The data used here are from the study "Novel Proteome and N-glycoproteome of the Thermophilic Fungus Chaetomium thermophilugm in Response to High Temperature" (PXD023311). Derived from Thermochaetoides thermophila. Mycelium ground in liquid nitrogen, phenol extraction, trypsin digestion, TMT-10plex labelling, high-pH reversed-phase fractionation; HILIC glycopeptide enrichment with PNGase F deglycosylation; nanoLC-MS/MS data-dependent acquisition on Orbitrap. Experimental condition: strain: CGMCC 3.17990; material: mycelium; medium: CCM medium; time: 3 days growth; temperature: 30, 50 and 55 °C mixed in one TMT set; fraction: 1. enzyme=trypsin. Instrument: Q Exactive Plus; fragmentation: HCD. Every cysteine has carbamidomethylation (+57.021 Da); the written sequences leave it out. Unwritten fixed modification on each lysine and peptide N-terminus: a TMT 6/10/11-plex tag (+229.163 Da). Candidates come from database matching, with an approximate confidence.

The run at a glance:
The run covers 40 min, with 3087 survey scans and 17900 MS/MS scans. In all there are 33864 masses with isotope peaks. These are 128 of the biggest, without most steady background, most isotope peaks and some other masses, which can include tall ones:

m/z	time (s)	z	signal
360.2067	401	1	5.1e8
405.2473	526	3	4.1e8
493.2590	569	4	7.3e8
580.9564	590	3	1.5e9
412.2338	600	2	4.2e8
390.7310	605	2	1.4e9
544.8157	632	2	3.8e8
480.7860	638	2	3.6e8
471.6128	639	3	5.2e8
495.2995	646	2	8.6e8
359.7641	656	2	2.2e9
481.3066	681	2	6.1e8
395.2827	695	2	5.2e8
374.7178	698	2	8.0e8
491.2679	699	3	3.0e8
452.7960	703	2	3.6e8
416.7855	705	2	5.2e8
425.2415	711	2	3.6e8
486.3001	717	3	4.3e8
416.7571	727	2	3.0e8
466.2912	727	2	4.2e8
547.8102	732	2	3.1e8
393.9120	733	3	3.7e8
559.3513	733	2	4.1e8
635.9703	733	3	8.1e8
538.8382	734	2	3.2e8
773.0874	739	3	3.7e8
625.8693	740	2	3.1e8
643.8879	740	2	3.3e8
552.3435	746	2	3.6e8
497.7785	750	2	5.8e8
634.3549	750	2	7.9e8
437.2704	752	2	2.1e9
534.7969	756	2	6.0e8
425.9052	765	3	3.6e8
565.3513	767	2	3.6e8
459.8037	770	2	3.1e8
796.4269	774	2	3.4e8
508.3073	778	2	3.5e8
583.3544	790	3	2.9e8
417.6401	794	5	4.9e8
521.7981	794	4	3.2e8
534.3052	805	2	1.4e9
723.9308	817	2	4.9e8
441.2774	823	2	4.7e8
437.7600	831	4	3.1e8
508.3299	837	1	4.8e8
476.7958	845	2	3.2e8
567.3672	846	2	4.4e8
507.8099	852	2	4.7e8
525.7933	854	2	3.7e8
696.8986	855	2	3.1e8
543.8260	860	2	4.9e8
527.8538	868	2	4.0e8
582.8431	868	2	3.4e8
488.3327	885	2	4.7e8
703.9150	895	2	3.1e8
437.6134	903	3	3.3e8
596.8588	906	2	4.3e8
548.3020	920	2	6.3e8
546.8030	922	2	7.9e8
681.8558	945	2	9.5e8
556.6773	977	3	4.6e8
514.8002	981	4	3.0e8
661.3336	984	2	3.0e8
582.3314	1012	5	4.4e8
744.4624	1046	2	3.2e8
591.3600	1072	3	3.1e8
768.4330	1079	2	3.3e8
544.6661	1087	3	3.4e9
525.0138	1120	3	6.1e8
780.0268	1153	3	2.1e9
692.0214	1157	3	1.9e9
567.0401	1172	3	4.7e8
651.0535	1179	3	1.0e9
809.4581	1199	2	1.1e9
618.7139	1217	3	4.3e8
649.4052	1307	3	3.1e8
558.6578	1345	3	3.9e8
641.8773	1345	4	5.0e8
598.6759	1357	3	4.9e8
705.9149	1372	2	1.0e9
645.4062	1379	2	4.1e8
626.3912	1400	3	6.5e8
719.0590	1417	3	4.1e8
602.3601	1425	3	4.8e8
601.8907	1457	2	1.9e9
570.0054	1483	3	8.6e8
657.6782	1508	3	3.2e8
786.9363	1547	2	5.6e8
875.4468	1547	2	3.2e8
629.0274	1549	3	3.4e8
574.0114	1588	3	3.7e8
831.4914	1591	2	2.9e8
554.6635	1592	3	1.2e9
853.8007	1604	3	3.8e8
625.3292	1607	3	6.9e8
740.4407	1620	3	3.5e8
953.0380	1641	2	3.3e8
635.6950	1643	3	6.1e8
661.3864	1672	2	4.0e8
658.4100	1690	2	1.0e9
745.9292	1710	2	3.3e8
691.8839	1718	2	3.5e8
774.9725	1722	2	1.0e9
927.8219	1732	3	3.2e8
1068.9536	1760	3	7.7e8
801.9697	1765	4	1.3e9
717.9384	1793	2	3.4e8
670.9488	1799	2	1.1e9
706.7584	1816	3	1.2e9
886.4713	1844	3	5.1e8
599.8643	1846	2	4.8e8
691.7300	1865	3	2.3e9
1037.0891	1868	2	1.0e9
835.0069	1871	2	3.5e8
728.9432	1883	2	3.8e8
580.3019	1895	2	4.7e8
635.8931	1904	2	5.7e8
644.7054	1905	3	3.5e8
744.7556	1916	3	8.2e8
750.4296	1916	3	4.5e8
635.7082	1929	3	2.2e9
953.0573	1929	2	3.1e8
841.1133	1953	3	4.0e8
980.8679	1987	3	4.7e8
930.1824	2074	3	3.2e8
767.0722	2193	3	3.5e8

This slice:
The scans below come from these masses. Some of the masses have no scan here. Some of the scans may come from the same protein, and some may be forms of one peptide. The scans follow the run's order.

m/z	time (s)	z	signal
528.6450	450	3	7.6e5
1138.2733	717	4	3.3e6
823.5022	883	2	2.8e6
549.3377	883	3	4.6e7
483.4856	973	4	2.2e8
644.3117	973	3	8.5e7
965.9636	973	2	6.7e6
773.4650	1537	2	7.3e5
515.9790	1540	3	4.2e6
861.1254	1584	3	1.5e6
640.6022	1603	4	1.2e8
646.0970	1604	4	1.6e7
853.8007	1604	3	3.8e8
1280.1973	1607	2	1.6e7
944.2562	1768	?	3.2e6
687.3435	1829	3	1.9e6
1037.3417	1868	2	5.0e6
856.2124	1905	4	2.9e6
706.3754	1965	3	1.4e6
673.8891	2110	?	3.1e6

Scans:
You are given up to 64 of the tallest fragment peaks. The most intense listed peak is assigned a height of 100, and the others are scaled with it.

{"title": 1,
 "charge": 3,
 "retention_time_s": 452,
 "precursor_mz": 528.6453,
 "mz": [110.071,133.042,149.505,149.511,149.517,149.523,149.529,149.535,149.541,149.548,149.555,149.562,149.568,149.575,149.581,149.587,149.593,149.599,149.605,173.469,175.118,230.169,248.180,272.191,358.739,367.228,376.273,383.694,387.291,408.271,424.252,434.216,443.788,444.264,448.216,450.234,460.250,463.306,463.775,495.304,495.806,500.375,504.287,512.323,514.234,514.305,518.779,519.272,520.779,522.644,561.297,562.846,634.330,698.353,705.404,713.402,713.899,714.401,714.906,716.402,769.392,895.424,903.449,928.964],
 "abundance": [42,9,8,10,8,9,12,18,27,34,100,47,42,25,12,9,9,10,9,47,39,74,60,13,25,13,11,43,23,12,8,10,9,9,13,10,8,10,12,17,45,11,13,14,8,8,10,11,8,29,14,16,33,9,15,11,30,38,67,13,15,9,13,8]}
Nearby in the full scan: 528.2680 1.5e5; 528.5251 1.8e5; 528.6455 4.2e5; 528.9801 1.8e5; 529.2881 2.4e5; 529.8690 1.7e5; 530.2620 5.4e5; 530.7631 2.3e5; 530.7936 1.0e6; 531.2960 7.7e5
Assigned peaks:
175.118,y1 +R
460.250,y4 +VGE
561.297,y5 +T
698.353,y6 +H
769.392,y7 +A
358.739,b2++ +KE
408.271,b3++ +V
443.788,b4++ +A
512.323,b5++ +H
562.846,b6++ +T
705.404,b9++ +VGE
522.644,p-H2O+++
110.071,Imm-H
230.169,tag ion
Top candidate: KEVAHTVGER
Confidence in the match: almost certain, 99%
Protein: non-specific serine/threonine protein kinase (CTHT_0054760, G0SBT9, Chaetomium thermophilum)

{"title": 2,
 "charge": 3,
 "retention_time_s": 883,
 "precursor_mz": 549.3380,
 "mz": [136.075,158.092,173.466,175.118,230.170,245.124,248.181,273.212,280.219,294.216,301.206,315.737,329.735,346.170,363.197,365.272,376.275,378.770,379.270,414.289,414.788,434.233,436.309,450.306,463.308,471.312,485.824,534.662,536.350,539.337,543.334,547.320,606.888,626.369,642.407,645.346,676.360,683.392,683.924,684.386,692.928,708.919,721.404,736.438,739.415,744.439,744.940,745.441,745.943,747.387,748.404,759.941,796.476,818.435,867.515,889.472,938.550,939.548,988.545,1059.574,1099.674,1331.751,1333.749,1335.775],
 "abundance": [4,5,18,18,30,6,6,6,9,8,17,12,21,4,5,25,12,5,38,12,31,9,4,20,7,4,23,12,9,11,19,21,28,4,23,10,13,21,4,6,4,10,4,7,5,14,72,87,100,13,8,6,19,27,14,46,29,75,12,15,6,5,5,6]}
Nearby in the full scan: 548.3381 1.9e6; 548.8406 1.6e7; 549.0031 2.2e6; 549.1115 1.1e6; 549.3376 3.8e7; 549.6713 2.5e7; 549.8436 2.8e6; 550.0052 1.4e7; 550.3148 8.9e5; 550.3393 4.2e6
Assigned peaks:
175.118,y1 +R
363.197,y3 +TS
434.233,y4 +A
547.320,y5 +I
676.360,y6 +E
818.435,y8 +AA
889.472,y9 +A
988.545,y10 +V
1059.574,y11 +A
294.216,b1++ +K
329.735,b2++ +A
379.270,b3++ +V
414.788,b4++ +A
450.306,b5++ +A
485.824,b6++ +A
1099.674,b7 +E
606.888,b8++ +I
642.407,b9++ +A
692.928,b10++ +T
736.438,b11++ +S
158.092,y1-NH3
245.124,y2-NH3
346.170,y3-NH3
683.924,b10-H2O++
543.334,p-H2O+++
230.170,tag ion
Top candidate: KAVAAAEIATSR
Confidence in the match: almost certain, 99%
Protein: Putative regulator of chromosome condensation protein (CTHT_0044600, G0S954, Chaetomium thermophilum)

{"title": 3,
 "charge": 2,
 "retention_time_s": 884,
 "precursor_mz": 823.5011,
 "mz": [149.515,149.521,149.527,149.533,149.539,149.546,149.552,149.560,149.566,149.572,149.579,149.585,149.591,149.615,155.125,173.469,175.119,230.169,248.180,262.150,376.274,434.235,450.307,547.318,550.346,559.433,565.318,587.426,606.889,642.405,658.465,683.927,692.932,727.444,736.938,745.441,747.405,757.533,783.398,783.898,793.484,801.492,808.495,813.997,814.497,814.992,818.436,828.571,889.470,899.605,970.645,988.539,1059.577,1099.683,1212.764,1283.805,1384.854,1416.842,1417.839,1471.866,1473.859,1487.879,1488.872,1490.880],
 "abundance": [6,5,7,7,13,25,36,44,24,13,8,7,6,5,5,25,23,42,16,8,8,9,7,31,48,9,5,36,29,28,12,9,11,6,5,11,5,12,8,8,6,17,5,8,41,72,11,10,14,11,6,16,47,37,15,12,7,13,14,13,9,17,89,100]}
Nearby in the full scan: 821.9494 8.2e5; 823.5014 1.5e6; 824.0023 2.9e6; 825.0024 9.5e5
Same neutral mass as scan 2, in a different charge state and at about the same time. Recurring here: scan 2's b10++, y1, y4, y5, y8, y9, y10 and y11.
Assigned peaks:
175.119,y1 +R
262.150,y2 +S
434.235,y4 +AT
547.318,y5 +I
747.405,y7 +AE
818.436,y8 +A
889.470,y9 +A
988.539,y10 +V
1059.577,y11 +A
587.426,b1 +K
658.465,b2 +A
757.533,b3 +V
828.571,b4 +A
899.605,b5 +A
970.645,b6 +A
1099.683,b7 +E
550.346,b7++
1212.764,b8 +I
606.889,b8++
1283.805,b9 +A
642.405,b9++
1384.854,b10 +T
692.932,b10++
683.927,b10-H2O++
727.444,b11-H2O++
559.433,a1
814.497,p-H2O++
814.992,p-NH3++
230.169,tag ion
Top candidate: KAVAAAEIATSR
Confidence in the match: almost certain, 99%
Protein: Putative regulator of chromosome condensation protein (CTHT_0044600, G0S954, Chaetomium thermophilum)

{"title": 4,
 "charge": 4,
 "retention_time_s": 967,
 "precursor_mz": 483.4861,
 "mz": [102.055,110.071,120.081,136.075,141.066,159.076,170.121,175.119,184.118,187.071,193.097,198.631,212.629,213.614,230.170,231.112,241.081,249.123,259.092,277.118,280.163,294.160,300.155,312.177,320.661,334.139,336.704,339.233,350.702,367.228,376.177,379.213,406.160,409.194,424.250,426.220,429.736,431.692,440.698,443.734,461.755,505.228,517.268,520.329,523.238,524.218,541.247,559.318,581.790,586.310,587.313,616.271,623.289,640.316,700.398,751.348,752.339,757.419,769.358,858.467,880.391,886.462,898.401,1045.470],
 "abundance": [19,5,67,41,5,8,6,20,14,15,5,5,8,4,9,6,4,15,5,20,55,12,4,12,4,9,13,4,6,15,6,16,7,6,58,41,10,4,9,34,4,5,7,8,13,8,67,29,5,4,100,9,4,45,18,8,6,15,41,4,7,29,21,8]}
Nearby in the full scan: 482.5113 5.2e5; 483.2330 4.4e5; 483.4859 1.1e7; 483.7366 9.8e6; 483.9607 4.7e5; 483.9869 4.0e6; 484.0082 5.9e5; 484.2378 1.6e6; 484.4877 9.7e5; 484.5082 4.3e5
Assigned peaks:
175.119,y1 +R
312.177,y2 +H
426.220,y3 +N
213.614,y3++
541.247,y4 +D
640.316,y5 +V
320.661,y5++
769.358,y6 +E
898.401,y7 +E
1045.470,y8 +F
523.238,y8++
616.271,y10++ +GE
367.228,b1 +H
184.118,b1++
424.250,b2 +G
212.629,b2++
587.313,b3 +Y
294.160,b3++
700.398,b4 +I
350.702,b4++
757.419,b5 +G
379.213,b5++
886.462,b6 +E
443.734,b6++
517.268,b7++ +F
581.790,b8++ +E
409.194,y3-NH3
524.218,y4-NH3
623.289,y5-NH3
751.348,y6-H2O
376.177,y6-H2O++
880.391,y7-H2O
440.698,y7-H2O++
339.233,a1
559.318,a3
858.467,a6
159.076,internal GE-CO
187.071,internal GE
241.081,internal EE-H2O
249.123,internal EF-CO
259.092,internal EE
277.118,internal EF
300.155,internal IGE
334.139,internal GEF
406.160,internal EFE
505.228,internal FEEV
102.055,Imm-E
110.071,Imm-H
120.081,Imm-F
136.075,Imm-Y
230.170,tag ion
Top candidate: HGYIGEFEEVDNHR
Confidence in the match: almost certain, 99%
Protein: 40S ribosomal protein S22-like protein (CTHT_0070090, G0SHI0, Chaetomium thermophilum)

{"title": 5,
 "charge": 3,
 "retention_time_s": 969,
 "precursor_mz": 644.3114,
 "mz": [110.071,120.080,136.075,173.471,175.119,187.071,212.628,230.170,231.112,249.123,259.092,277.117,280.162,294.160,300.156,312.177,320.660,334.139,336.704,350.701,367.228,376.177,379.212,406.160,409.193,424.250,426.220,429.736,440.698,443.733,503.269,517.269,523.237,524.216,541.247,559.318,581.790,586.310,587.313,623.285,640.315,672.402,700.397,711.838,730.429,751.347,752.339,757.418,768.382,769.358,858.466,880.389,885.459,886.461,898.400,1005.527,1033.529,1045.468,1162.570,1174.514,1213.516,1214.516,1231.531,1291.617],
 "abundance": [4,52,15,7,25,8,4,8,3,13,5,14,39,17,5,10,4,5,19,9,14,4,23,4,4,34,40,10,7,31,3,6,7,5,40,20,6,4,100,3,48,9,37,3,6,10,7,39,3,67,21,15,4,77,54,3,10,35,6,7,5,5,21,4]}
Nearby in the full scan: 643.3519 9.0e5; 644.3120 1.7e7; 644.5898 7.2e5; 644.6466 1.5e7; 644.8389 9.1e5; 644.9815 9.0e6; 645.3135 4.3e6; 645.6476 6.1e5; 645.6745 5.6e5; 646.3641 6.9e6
Same neutral mass as scan 4, at another charge and at about the same time. Shared peaks include scan 4's y3, y4, y5, y5++, y6, y7, y8 and y8++.
Assigned peaks:
175.119,y1 +R
312.177,y2 +H
426.220,y3 +N
541.247,y4 +D
640.315,y5 +V
320.660,y5++
769.358,y6 +E
898.400,y7 +E
1045.468,y8 +F
523.237,y8++
1174.514,y9 +E
1231.531,y10 +G
367.228,b1 +H
424.250,b2 +G
212.628,b2++
587.313,b3 +Y
294.160,b3++
700.397,b4 +I
350.701,b4++
757.418,b5 +G
379.212,b5++
886.461,b6 +E
443.733,b6++
1033.529,b7 +F
517.269,b7++
1162.570,b8 +E
581.790,b8++
1291.617,b9 +E
409.193,y3-NH3
524.216,y4-NH3
623.285,y5-NH3
751.347,y6-H2O
376.177,y6-H2O++
880.389,y7-H2O
440.698,y7-H2O++
1213.516,y10-H2O
559.318,a3
672.402,a4
858.466,a6
1005.527,a7
187.071,internal GE
249.123,internal EF-CO
259.092,internal EE
277.117,internal EF
300.156,internal IGE
334.139,internal GEF
406.160,internal EFE
110.071,Imm-H
120.080,Imm-F
136.075,Imm-Y
230.170,tag ion
1214.516,y10-H2O M+1
Top candidate: HGYIGEFEEVDNHR
Confidence in the match: almost certain, 99%
Protein: 40S ribosomal protein S22-like protein (CTHT_0070090, G0SHI0, Chaetomium thermophilum)

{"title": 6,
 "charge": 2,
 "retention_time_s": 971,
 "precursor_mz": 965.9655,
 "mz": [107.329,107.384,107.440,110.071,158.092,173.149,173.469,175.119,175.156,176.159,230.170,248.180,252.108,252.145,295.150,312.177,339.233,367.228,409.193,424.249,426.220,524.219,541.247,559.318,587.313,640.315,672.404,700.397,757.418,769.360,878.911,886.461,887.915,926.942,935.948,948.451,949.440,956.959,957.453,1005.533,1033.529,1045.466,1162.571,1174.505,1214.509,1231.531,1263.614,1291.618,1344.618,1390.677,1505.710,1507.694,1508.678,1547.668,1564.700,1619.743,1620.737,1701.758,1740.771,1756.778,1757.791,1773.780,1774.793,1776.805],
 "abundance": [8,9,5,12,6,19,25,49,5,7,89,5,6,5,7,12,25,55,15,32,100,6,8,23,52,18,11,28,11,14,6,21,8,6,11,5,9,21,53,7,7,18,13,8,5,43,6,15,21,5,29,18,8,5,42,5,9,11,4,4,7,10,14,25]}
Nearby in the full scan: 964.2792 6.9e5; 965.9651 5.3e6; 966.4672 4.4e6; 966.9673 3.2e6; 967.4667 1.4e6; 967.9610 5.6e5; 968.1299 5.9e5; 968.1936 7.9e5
The same neutral mass as scan 4, at another charge and at about the same time. The peaks in common include scan 4's b6, y1, y2, y3, y4, y5, y6 and y8.
Assigned peaks:
175.119,y1 +R
312.177,y2 +H
426.220,y3 +N
541.247,y4 +D
640.315,y5 +V
769.360,y6 +E
1045.466,y8 +FE
1174.505,y9 +E
1231.531,y10 +G
1344.618,y11 +I
1564.700,y13 +GY
367.228,b1 +H
424.249,b2 +G
587.313,b3 +Y
700.397,b4 +I
757.418,b5 +G
886.461,b6 +E
1033.529,b7 +F
1162.571,b8 +E
1291.618,b9 +E
1390.677,b10 +V
1505.710,b11 +D
1619.743,b12 +N
878.911,b13++ +H
158.092,y1-NH3
295.150,y2-NH3
409.193,y3-NH3
524.219,y4-NH3
1214.509,y10-NH3
1547.668,y13-NH3
339.233,a1
559.318,a3
672.404,a4
1005.533,a7
1263.614,a9
956.959,p-H2O++
957.453,p-NH3++
252.108,internal NH
110.071,Imm-H
230.170,tag ion
1620.737,b12 M+1
Top candidate: HGYIGEFEEVDNHR
Confidence in the match: almost certain, 99%
Protein: 40S ribosomal protein S22-like protein (CTHT_0070090, G0SHI0, Chaetomium thermophilum)

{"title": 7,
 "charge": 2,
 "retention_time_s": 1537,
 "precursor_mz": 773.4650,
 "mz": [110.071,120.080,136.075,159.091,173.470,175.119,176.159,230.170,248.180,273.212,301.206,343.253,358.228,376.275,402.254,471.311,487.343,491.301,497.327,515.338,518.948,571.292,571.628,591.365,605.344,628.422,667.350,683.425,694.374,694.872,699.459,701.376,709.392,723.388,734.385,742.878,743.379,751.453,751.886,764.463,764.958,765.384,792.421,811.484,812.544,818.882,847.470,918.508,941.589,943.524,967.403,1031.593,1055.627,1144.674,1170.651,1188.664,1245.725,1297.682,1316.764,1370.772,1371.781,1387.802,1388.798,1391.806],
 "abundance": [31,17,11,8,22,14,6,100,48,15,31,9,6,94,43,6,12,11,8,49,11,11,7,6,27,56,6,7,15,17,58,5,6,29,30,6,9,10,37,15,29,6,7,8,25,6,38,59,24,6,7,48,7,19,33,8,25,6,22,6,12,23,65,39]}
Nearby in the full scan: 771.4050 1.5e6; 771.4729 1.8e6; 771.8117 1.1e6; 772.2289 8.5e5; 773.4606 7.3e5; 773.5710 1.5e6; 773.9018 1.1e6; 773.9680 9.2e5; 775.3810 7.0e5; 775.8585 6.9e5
Assigned peaks:
376.275,y1 +K
491.301,y2 +D
605.344,y3 +N
734.385,y4 +E
847.470,y5 +L
918.508,y6 +A
1031.593,y7 +L
1144.674,y8 +I
1245.725,y9 +T
301.206,b1 +A
402.254,b2 +T
515.338,b3 +I
628.422,b4 +L
699.459,b5 +A
812.544,b6 +L
941.589,b7 +E
1055.627,b8 +N
1170.651,b9 +D
497.327,b3-H2O
273.212,a1
487.343,a3
764.463,p-H2O++
764.958,p-NH3++
230.170,tag ion
Top candidate: ATILALENDK
Confidence in the match: almost certain, 99%
Protein: Uncharacterized protein (CTHT_0003400, G0RZL7, Chaetomium thermophilum)

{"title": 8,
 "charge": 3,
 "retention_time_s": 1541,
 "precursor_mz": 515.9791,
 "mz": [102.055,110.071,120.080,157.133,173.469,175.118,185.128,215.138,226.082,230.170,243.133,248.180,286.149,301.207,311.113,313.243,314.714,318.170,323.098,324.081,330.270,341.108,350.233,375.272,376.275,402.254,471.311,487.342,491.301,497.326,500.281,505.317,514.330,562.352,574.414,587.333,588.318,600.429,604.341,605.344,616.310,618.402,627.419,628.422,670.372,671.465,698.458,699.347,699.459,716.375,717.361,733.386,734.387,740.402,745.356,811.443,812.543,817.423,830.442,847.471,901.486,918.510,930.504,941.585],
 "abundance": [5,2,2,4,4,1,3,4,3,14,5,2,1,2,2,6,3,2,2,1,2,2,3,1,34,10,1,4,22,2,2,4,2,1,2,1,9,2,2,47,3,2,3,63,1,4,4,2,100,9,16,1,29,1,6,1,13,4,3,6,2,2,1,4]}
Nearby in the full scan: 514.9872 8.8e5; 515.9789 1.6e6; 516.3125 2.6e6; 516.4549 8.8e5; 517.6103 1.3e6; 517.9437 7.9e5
Same neutral mass as scan 7, at another charge and at about the same time. The peaks in common include that scan's b6, b7, y1, y2, y3, y4, y5 and y6.
Assigned peaks:
376.275,y1 +K
491.301,y2 +D
605.344,y3 +N
734.387,y4 +E
847.471,y5 +L
918.510,y6 +A
301.207,b1 +A
402.254,b2 +T
628.422,b4 +IL
699.459,b5 +A
812.543,b6 +L
941.585,b7 +E
587.333,y3-H2O
588.318,y3-NH3
716.375,y4-H2O
717.361,y4-NH3
830.442,y5-NH3
901.486,y6-NH3
497.326,b3-H2O
487.342,a3
600.429,a4
671.465,a5
157.133,internal LA-CO
185.128,internal LA
215.138,internal TI
243.133,internal LE
102.055,Imm-E
230.170,tag ion
Top candidate: ATILALENDK
Confidence in the match: almost certain, 99%
Protein: Uncharacterized protein (CTHT_0003400, G0RZL7, Chaetomium thermophilum)

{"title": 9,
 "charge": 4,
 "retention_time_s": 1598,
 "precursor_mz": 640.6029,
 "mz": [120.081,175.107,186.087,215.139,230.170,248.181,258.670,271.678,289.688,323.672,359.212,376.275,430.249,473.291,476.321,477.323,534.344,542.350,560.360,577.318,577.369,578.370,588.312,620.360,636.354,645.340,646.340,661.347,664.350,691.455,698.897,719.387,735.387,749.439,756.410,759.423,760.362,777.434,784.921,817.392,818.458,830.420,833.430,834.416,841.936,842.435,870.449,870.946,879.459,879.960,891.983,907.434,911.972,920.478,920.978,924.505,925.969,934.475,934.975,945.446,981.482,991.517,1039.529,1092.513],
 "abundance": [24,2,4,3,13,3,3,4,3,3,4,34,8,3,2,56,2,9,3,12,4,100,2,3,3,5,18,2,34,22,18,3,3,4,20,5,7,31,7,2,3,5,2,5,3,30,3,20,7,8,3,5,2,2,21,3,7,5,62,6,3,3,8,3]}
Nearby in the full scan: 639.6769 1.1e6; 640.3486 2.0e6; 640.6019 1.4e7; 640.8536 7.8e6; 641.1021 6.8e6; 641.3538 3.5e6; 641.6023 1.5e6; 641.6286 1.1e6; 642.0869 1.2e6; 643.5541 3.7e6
Assigned peaks:
376.275,y1 +K
477.323,y2 +T
578.370,y3 +T
289.688,y3++
691.455,y4 +I
818.458,y11++
891.983,y12++ +F
359.212,b1 +E
430.249,b2 +A
577.318,b3 +F
664.350,b4 +S
777.434,b5 +L
924.505,b6 +F
1039.529,b7 +D
698.897,b8++ +K
756.410,b9++ +D
784.921,b10++ +G
842.435,b11++ +D
870.946,b12++ +G
934.975,b13++ +Q
991.517,b14++ +I
560.360,y3-H2O
646.340,b4-H2O
759.423,b5-H2O
833.430,b11-H2O++
925.969,b13-H2O++
636.354,a4
749.439,a5
186.087,internal GQ
215.139,internal IT
473.291,internal DK
620.360,internal FDK
645.340,internal DKDG
735.387,internal FDKD
120.081,Imm-F
230.170,tag ion
Top candidate: EAFSLFDKDGDGQITTK
Confidence in the match: almost certain, 99%
Protein: Calmodulin (CTHT_0067840, G0SGW8, Chaetomium thermophilum)

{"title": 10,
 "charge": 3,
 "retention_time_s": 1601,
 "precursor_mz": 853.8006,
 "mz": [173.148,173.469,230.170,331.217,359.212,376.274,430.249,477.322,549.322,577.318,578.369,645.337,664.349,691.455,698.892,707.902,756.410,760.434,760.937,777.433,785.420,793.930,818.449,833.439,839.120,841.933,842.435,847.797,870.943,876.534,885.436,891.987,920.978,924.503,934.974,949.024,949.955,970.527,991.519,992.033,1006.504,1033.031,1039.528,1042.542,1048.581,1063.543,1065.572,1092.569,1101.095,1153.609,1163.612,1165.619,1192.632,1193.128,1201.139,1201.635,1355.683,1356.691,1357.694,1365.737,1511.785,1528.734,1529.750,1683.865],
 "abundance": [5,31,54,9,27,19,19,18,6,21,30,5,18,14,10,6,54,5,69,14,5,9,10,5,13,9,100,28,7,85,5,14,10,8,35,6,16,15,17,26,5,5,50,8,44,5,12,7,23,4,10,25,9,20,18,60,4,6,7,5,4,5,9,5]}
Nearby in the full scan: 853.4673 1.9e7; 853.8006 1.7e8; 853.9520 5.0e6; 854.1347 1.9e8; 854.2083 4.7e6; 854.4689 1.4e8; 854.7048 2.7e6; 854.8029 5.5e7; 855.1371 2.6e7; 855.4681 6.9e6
Same neutral mass as scan 9, in a different charge state and at about the same time. The peaks in common include that scan's b13++, b14++, y1, y2, y3, y4, y11++ and y12++.
Assigned peaks:
376.274,y1 +K
477.322,y2 +T
578.369,y3 +T
691.455,y4 +I
876.534,y6 +GQ
1048.581,y8 +GD
1163.612,y9 +D
760.937,y10++ +K
818.449,y11++ +D
891.987,y12++ +F
992.033,y14++ +SL
1065.572,y15++ +F
1101.095,y16++ +A
359.212,b1 +E
430.249,b2 +A
577.318,b3 +F
664.349,b4 +S
777.433,b5 +L
924.503,b6 +F
1039.528,b7 +D
698.892,b8++ +K
756.410,b9++ +D
1683.865,b11 +GD
842.435,b11++
870.943,b12++ +G
934.974,b13++ +Q
991.519,b14++ +I
1092.569,b16++ +TT
1033.031,b15-H2O++
331.217,a1
549.322,a3
847.797,p-H2O+++
645.337,internal DKDG
230.170,tag ion
Top candidate: EAFSLFDKDGDGQITTK
Confidence in the match: almost certain, 99%
Protein: Calmodulin (CTHT_0067840, G0SGW8, Chaetomium thermophilum)

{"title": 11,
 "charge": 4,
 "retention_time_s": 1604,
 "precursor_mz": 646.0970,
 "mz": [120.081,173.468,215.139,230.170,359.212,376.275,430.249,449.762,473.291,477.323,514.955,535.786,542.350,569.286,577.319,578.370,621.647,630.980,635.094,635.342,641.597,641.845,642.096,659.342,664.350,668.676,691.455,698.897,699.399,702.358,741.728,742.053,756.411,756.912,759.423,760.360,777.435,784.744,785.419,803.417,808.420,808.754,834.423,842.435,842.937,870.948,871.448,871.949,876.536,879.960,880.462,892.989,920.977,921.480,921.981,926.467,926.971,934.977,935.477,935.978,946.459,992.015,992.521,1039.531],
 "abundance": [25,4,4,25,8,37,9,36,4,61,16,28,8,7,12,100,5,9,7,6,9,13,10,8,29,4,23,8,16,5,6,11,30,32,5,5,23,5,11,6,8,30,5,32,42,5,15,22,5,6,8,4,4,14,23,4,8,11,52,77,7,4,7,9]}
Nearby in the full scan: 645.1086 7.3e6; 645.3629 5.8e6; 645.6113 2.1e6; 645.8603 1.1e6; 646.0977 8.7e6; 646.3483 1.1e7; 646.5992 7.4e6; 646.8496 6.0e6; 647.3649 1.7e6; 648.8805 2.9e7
Assigned peaks: none made
Top candidate: unknown

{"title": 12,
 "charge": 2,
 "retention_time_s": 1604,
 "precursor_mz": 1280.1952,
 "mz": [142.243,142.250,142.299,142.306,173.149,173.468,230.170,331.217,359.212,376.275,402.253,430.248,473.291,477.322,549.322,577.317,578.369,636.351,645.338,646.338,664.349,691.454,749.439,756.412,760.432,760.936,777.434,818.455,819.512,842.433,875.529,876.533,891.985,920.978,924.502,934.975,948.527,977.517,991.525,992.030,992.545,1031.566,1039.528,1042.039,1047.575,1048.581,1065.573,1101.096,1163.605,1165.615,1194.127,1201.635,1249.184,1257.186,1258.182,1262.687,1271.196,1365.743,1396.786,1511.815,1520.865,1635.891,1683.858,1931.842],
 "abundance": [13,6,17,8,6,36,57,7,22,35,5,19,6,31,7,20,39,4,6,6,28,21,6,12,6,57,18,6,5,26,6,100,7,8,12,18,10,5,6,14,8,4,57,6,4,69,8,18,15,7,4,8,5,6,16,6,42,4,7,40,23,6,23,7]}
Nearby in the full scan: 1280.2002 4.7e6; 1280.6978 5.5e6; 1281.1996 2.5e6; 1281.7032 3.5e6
The same neutral mass as scan 10, in a different charge state and at about the same time. Recurring here: that scan's y6, y8, y9, y10++, y11++, y12++, y15++ and y16++.
Assigned peaks:
376.275,y1 +K
477.322,y2 +T
578.369,y3 +T
691.454,y4 +I
819.512,y5 +Q
876.533,y6 +G
1048.581,y8 +GD
1163.605,y9 +D
1520.865,y10 +K
760.936,y10++
1635.891,y11 +D
818.455,y11++
891.985,y12++ +F
948.527,y13++ +L
1065.573,y15++ +FS
1101.096,y16++ +A
359.212,b1 +E
430.248,b2 +A
577.317,b3 +F
664.349,b4 +S
777.434,b5 +L
924.502,b6 +F
1039.528,b7 +D
1396.786,b8 +K
1511.815,b9 +D
756.412,b9++
1683.858,b11 +GD
842.433,b11++
934.975,b13++ +GQ
1042.039,b15++ +IT
646.338,b4-H2O
331.217,a1
402.253,a2
549.322,a3
636.351,a4
749.439,a5
1271.196,p-H2O++
473.291,internal DK
645.338,internal DKDG
230.170,tag ion
Top candidate: EAFSLFDKDGDGQITTK
Confidence in the match: almost certain, 99%
Protein: Calmodulin (CTHT_0067840, G0SGW8, Chaetomium thermophilum)

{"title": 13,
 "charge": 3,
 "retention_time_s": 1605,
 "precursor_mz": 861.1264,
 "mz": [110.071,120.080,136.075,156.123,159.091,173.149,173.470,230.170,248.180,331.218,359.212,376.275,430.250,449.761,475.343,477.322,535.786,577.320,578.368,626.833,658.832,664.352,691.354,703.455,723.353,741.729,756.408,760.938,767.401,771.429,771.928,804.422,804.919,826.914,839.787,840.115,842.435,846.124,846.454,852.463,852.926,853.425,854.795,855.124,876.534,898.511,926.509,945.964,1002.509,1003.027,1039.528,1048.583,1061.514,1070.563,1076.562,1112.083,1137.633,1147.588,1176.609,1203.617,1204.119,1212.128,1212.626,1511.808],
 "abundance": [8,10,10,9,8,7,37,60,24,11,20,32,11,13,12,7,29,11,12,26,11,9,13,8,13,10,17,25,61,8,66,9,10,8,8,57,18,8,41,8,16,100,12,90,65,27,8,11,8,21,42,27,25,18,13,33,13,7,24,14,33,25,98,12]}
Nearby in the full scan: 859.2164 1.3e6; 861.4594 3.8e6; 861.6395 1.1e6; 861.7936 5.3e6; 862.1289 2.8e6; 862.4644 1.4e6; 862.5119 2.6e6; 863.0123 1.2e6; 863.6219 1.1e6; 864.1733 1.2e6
Compared with scan 9, this peptide measures about 21.97 Da heavier. The peaks in common include that scan's b2, b3, b4, b7, b9++, y1, y2 and y3. Shifted by that mass, divided by the ion's charge: scan 9's b11++ to 853.425, b13++ to 945.964, b14++ to 1002.509.
Assigned peaks:
376.275,y1 +K
477.322,y2 +T
578.368,y3 +T
876.534,y6 +GQI
1070.563,y8 +GD(na)
535.786,y8++
771.928,y10++ +KD
1003.027,y14++
1076.562,y15++ +F
1112.083,y16++ +A
741.729,y16+++
359.212,b1 +E
430.250,b2 +A
577.320,b3 +F
664.352,b4 +S
1039.528,b7 +LFD
1511.808,b9 +KD
756.408,b9++
853.425,b11++ +GD(na)
945.964,b13++ +GQ
1002.509,b14++ +I
331.218,a1
855.124,p-H2O+++
120.080,Imm-F
230.170,tag ion
Top candidate: EAFSLFDKDGDGQITTK + a sodium ion in place of a proton (+21.982 Da) (site open)
Confidence in the match: highly likely, 90%
Protein: Calmodulin (CTHT_0067840, G0SGW8, Chaetomium thermophilum)

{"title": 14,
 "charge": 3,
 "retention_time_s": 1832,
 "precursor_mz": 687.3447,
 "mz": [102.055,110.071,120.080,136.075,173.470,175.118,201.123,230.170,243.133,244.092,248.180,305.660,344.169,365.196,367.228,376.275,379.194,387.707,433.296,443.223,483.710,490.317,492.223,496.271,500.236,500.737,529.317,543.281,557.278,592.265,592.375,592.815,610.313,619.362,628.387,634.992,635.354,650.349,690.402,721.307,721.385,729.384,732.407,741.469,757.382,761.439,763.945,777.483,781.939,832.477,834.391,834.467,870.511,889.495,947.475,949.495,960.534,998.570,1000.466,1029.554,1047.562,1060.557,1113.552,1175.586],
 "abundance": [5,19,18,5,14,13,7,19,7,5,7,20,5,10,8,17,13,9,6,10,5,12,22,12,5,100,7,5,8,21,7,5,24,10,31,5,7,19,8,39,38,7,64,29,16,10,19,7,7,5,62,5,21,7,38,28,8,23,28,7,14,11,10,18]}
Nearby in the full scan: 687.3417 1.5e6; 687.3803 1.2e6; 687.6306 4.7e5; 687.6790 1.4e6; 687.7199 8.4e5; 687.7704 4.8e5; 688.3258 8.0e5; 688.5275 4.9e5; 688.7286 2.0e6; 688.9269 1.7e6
Assigned peaks:
175.118,y1 +R
592.265,y4 +CAW
721.307,y5 +E
834.391,y6 +L
947.475,y7 +L
1060.557,y8 +L
1175.586,y9 +D
367.228,b1 +H
496.271,b2 +E
610.313,b3 +N
305.660,b3++
757.382,b4 +F
379.194,b4++
443.223,b5++ +Q
1000.466,b6 +D
500.737,b6++
1113.552,b7 +L
557.278,b7++
344.169,y2-NH3
492.223,b6-NH3++
729.384,a4
243.133,internal LE
244.092,internal EN
102.055,Imm-E
110.071,Imm-H
120.080,Imm-F
230.170,tag ion
Top candidate: HENFQDLLLECAWR
Confidence in the match: almost certain, 99%
Protein: Non-specific serine/threonine protein kinase (CTHT_0029300, G0S842, Chaetomium thermophilum)

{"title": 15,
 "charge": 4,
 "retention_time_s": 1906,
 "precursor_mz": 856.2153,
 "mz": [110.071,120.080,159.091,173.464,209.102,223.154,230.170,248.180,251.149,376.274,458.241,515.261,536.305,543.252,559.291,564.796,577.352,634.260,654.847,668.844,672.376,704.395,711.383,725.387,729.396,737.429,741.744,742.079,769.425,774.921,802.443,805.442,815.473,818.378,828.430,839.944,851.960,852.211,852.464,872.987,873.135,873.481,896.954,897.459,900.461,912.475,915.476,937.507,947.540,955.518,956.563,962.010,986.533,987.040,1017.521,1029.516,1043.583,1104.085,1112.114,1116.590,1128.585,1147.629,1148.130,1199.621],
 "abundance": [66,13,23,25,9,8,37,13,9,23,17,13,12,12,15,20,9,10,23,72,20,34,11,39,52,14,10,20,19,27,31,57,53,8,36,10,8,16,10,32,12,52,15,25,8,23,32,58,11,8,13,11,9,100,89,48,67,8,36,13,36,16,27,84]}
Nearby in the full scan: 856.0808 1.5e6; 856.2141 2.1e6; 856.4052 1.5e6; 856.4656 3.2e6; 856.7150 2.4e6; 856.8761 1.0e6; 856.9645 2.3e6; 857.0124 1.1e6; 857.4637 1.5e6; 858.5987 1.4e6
Assigned peaks:
376.274,y1 +K
536.305,y2 +C
704.395,y4 +PA
805.442,y5 +T
1017.521,y7 +PD
1116.590,y8 +V
737.429,y9++ +K
815.473,y11++ +GV
872.987,y12++ +D
937.507,y13++ +E
987.040,y14++ +V
1043.583,y15++ +L
1112.114,y16++ +H
741.744,y16+++
1147.629,y17++ +A
559.291,b3 +AEE
672.376,b4 +I
729.396,b5 +G
915.476,b6 +W
1029.516,b7 +N
1128.585,b8 +V
1199.621,b9 +A
668.844,b10++ +H
725.387,b11++ +L
774.921,b12++ +V
896.954,b14++ +ED
769.425,b17+++ +GVK
802.443,b18+++ +V
873.135,b20+++ +PD
711.383,b5-H2O
897.459,b6-H2O
851.960,p-NH3++++
209.102,internal AH
223.154,internal HL-CO
251.149,internal HL
110.071,Imm-H
159.091,Imm-W
230.170,tag ion
742.079,y16+++ M+1
852.211,p-NH3++++ M+1
852.464,p-NH3++++ M+2
873.481,y12++ M+1
1148.130,y17++ M+1
Top candidate: AEEIGWNVAHLVEDGVKVPDTPACK
Confidence in the match: almost certain, 99%
Protein: Phosphatase-like protein (CTHT_0029560, G0S8E1, Chaetomium thermophilum)

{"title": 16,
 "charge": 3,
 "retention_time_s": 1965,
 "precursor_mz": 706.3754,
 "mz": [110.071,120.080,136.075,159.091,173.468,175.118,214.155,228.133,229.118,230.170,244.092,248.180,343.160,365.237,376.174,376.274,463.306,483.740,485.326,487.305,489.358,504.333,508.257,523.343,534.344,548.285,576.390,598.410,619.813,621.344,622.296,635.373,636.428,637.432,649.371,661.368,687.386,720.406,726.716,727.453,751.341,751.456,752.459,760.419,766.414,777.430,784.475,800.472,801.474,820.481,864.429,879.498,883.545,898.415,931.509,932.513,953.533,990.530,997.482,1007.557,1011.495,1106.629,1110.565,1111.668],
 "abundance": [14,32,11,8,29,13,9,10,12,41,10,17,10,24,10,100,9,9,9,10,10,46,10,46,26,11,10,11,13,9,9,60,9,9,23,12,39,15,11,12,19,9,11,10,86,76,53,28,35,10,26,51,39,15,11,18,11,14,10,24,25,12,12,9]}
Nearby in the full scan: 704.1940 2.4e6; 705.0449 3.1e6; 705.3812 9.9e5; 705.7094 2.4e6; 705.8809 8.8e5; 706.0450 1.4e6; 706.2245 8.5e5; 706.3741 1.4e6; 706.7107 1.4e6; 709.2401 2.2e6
Assigned peaks:
376.274,y1 +K
504.333,y2 +Q
635.373,y3 +M
766.414,y4 +M
879.498,y5 +L
1007.557,y6 +Q
1106.629,y7 +V
621.344,b3 +IDY
864.429,b5 +NE
1011.495,b6 +F
1110.565,b7 +V
487.305,y2-NH3
990.530,y6-NH3
376.174,internal LMM
120.080,Imm-F
136.075,Imm-Y
230.170,tag ion
Top candidate: IDYNEFVQLMMQK
Confidence in the match: almost certain, 99%
Protein: Calmodulin (CTHT_0067840, G0SGW8, Chaetomium thermophilum)

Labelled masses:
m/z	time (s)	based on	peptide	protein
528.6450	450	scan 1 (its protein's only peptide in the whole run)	KEVAHTVGER	non-specific serine/threonine protein kinase (G0SBT9) (rests on one peptide)
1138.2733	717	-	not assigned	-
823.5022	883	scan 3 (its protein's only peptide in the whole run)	KAVAAAEIATSR	Putative regulator of chromosome condensation protein (G0S954) (rests on one peptide)
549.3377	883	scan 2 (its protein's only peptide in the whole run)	KAVAAAEIATSR	Putative regulator of chromosome condensation protein (G0S954) (rests on one peptide)
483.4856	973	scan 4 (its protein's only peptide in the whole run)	HGYIGEFEEVDNHR	40S ribosomal protein S22-like protein (G0SHI0) (rests on one peptide)
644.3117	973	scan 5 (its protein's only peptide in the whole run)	HGYIGEFEEVDNHR	40S ribosomal protein S22-like protein (G0SHI0) (rests on one peptide)
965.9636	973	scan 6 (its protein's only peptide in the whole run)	HGYIGEFEEVDNHR	40S ribosomal protein S22-like protein (G0SHI0) (rests on one peptide)
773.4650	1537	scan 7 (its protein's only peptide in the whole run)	ATILALENDK	Uncharacterized protein (G0RZL7) (rests on one peptide)
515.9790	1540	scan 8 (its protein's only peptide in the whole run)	ATILALENDK	Uncharacterized protein (G0RZL7) (rests on one peptide)
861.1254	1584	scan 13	EAFSLFDKDGDGQITTK with a sodium ion in place of a proton (+21.982 Da) (unlocalised)	Calmodulin (G0SGW8)
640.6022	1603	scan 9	EAFSLFDKDGDGQITTK	Calmodulin (G0SGW8)
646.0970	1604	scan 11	not assigned	-
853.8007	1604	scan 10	EAFSLFDKDGDGQITTK	Calmodulin (G0SGW8)
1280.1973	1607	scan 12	EAFSLFDKDGDGQITTK	Calmodulin (G0SGW8)
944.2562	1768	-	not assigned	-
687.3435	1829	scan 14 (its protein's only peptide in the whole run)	HENFQDLLLECAWR	Non-specific serine/threonine protein kinase (G0S842) (rests on one peptide)
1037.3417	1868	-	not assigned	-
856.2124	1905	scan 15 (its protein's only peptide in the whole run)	AEEIGWNVAHLVEDGVKVPDTPACK	Phosphatase-like protein (G0S8E1) (rests on one peptide)
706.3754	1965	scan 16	IDYNEFVQLMMQK	Calmodulin (G0SGW8)
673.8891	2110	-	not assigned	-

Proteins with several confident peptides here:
- Scans 9, 10, 12, 13 and 16: 2 peptides of Calmodulin (CTHT_0067840, G0SGW8, Chaetomium thermophilum). These scans cover residues 15-31 and 137-149 of its 149 residues.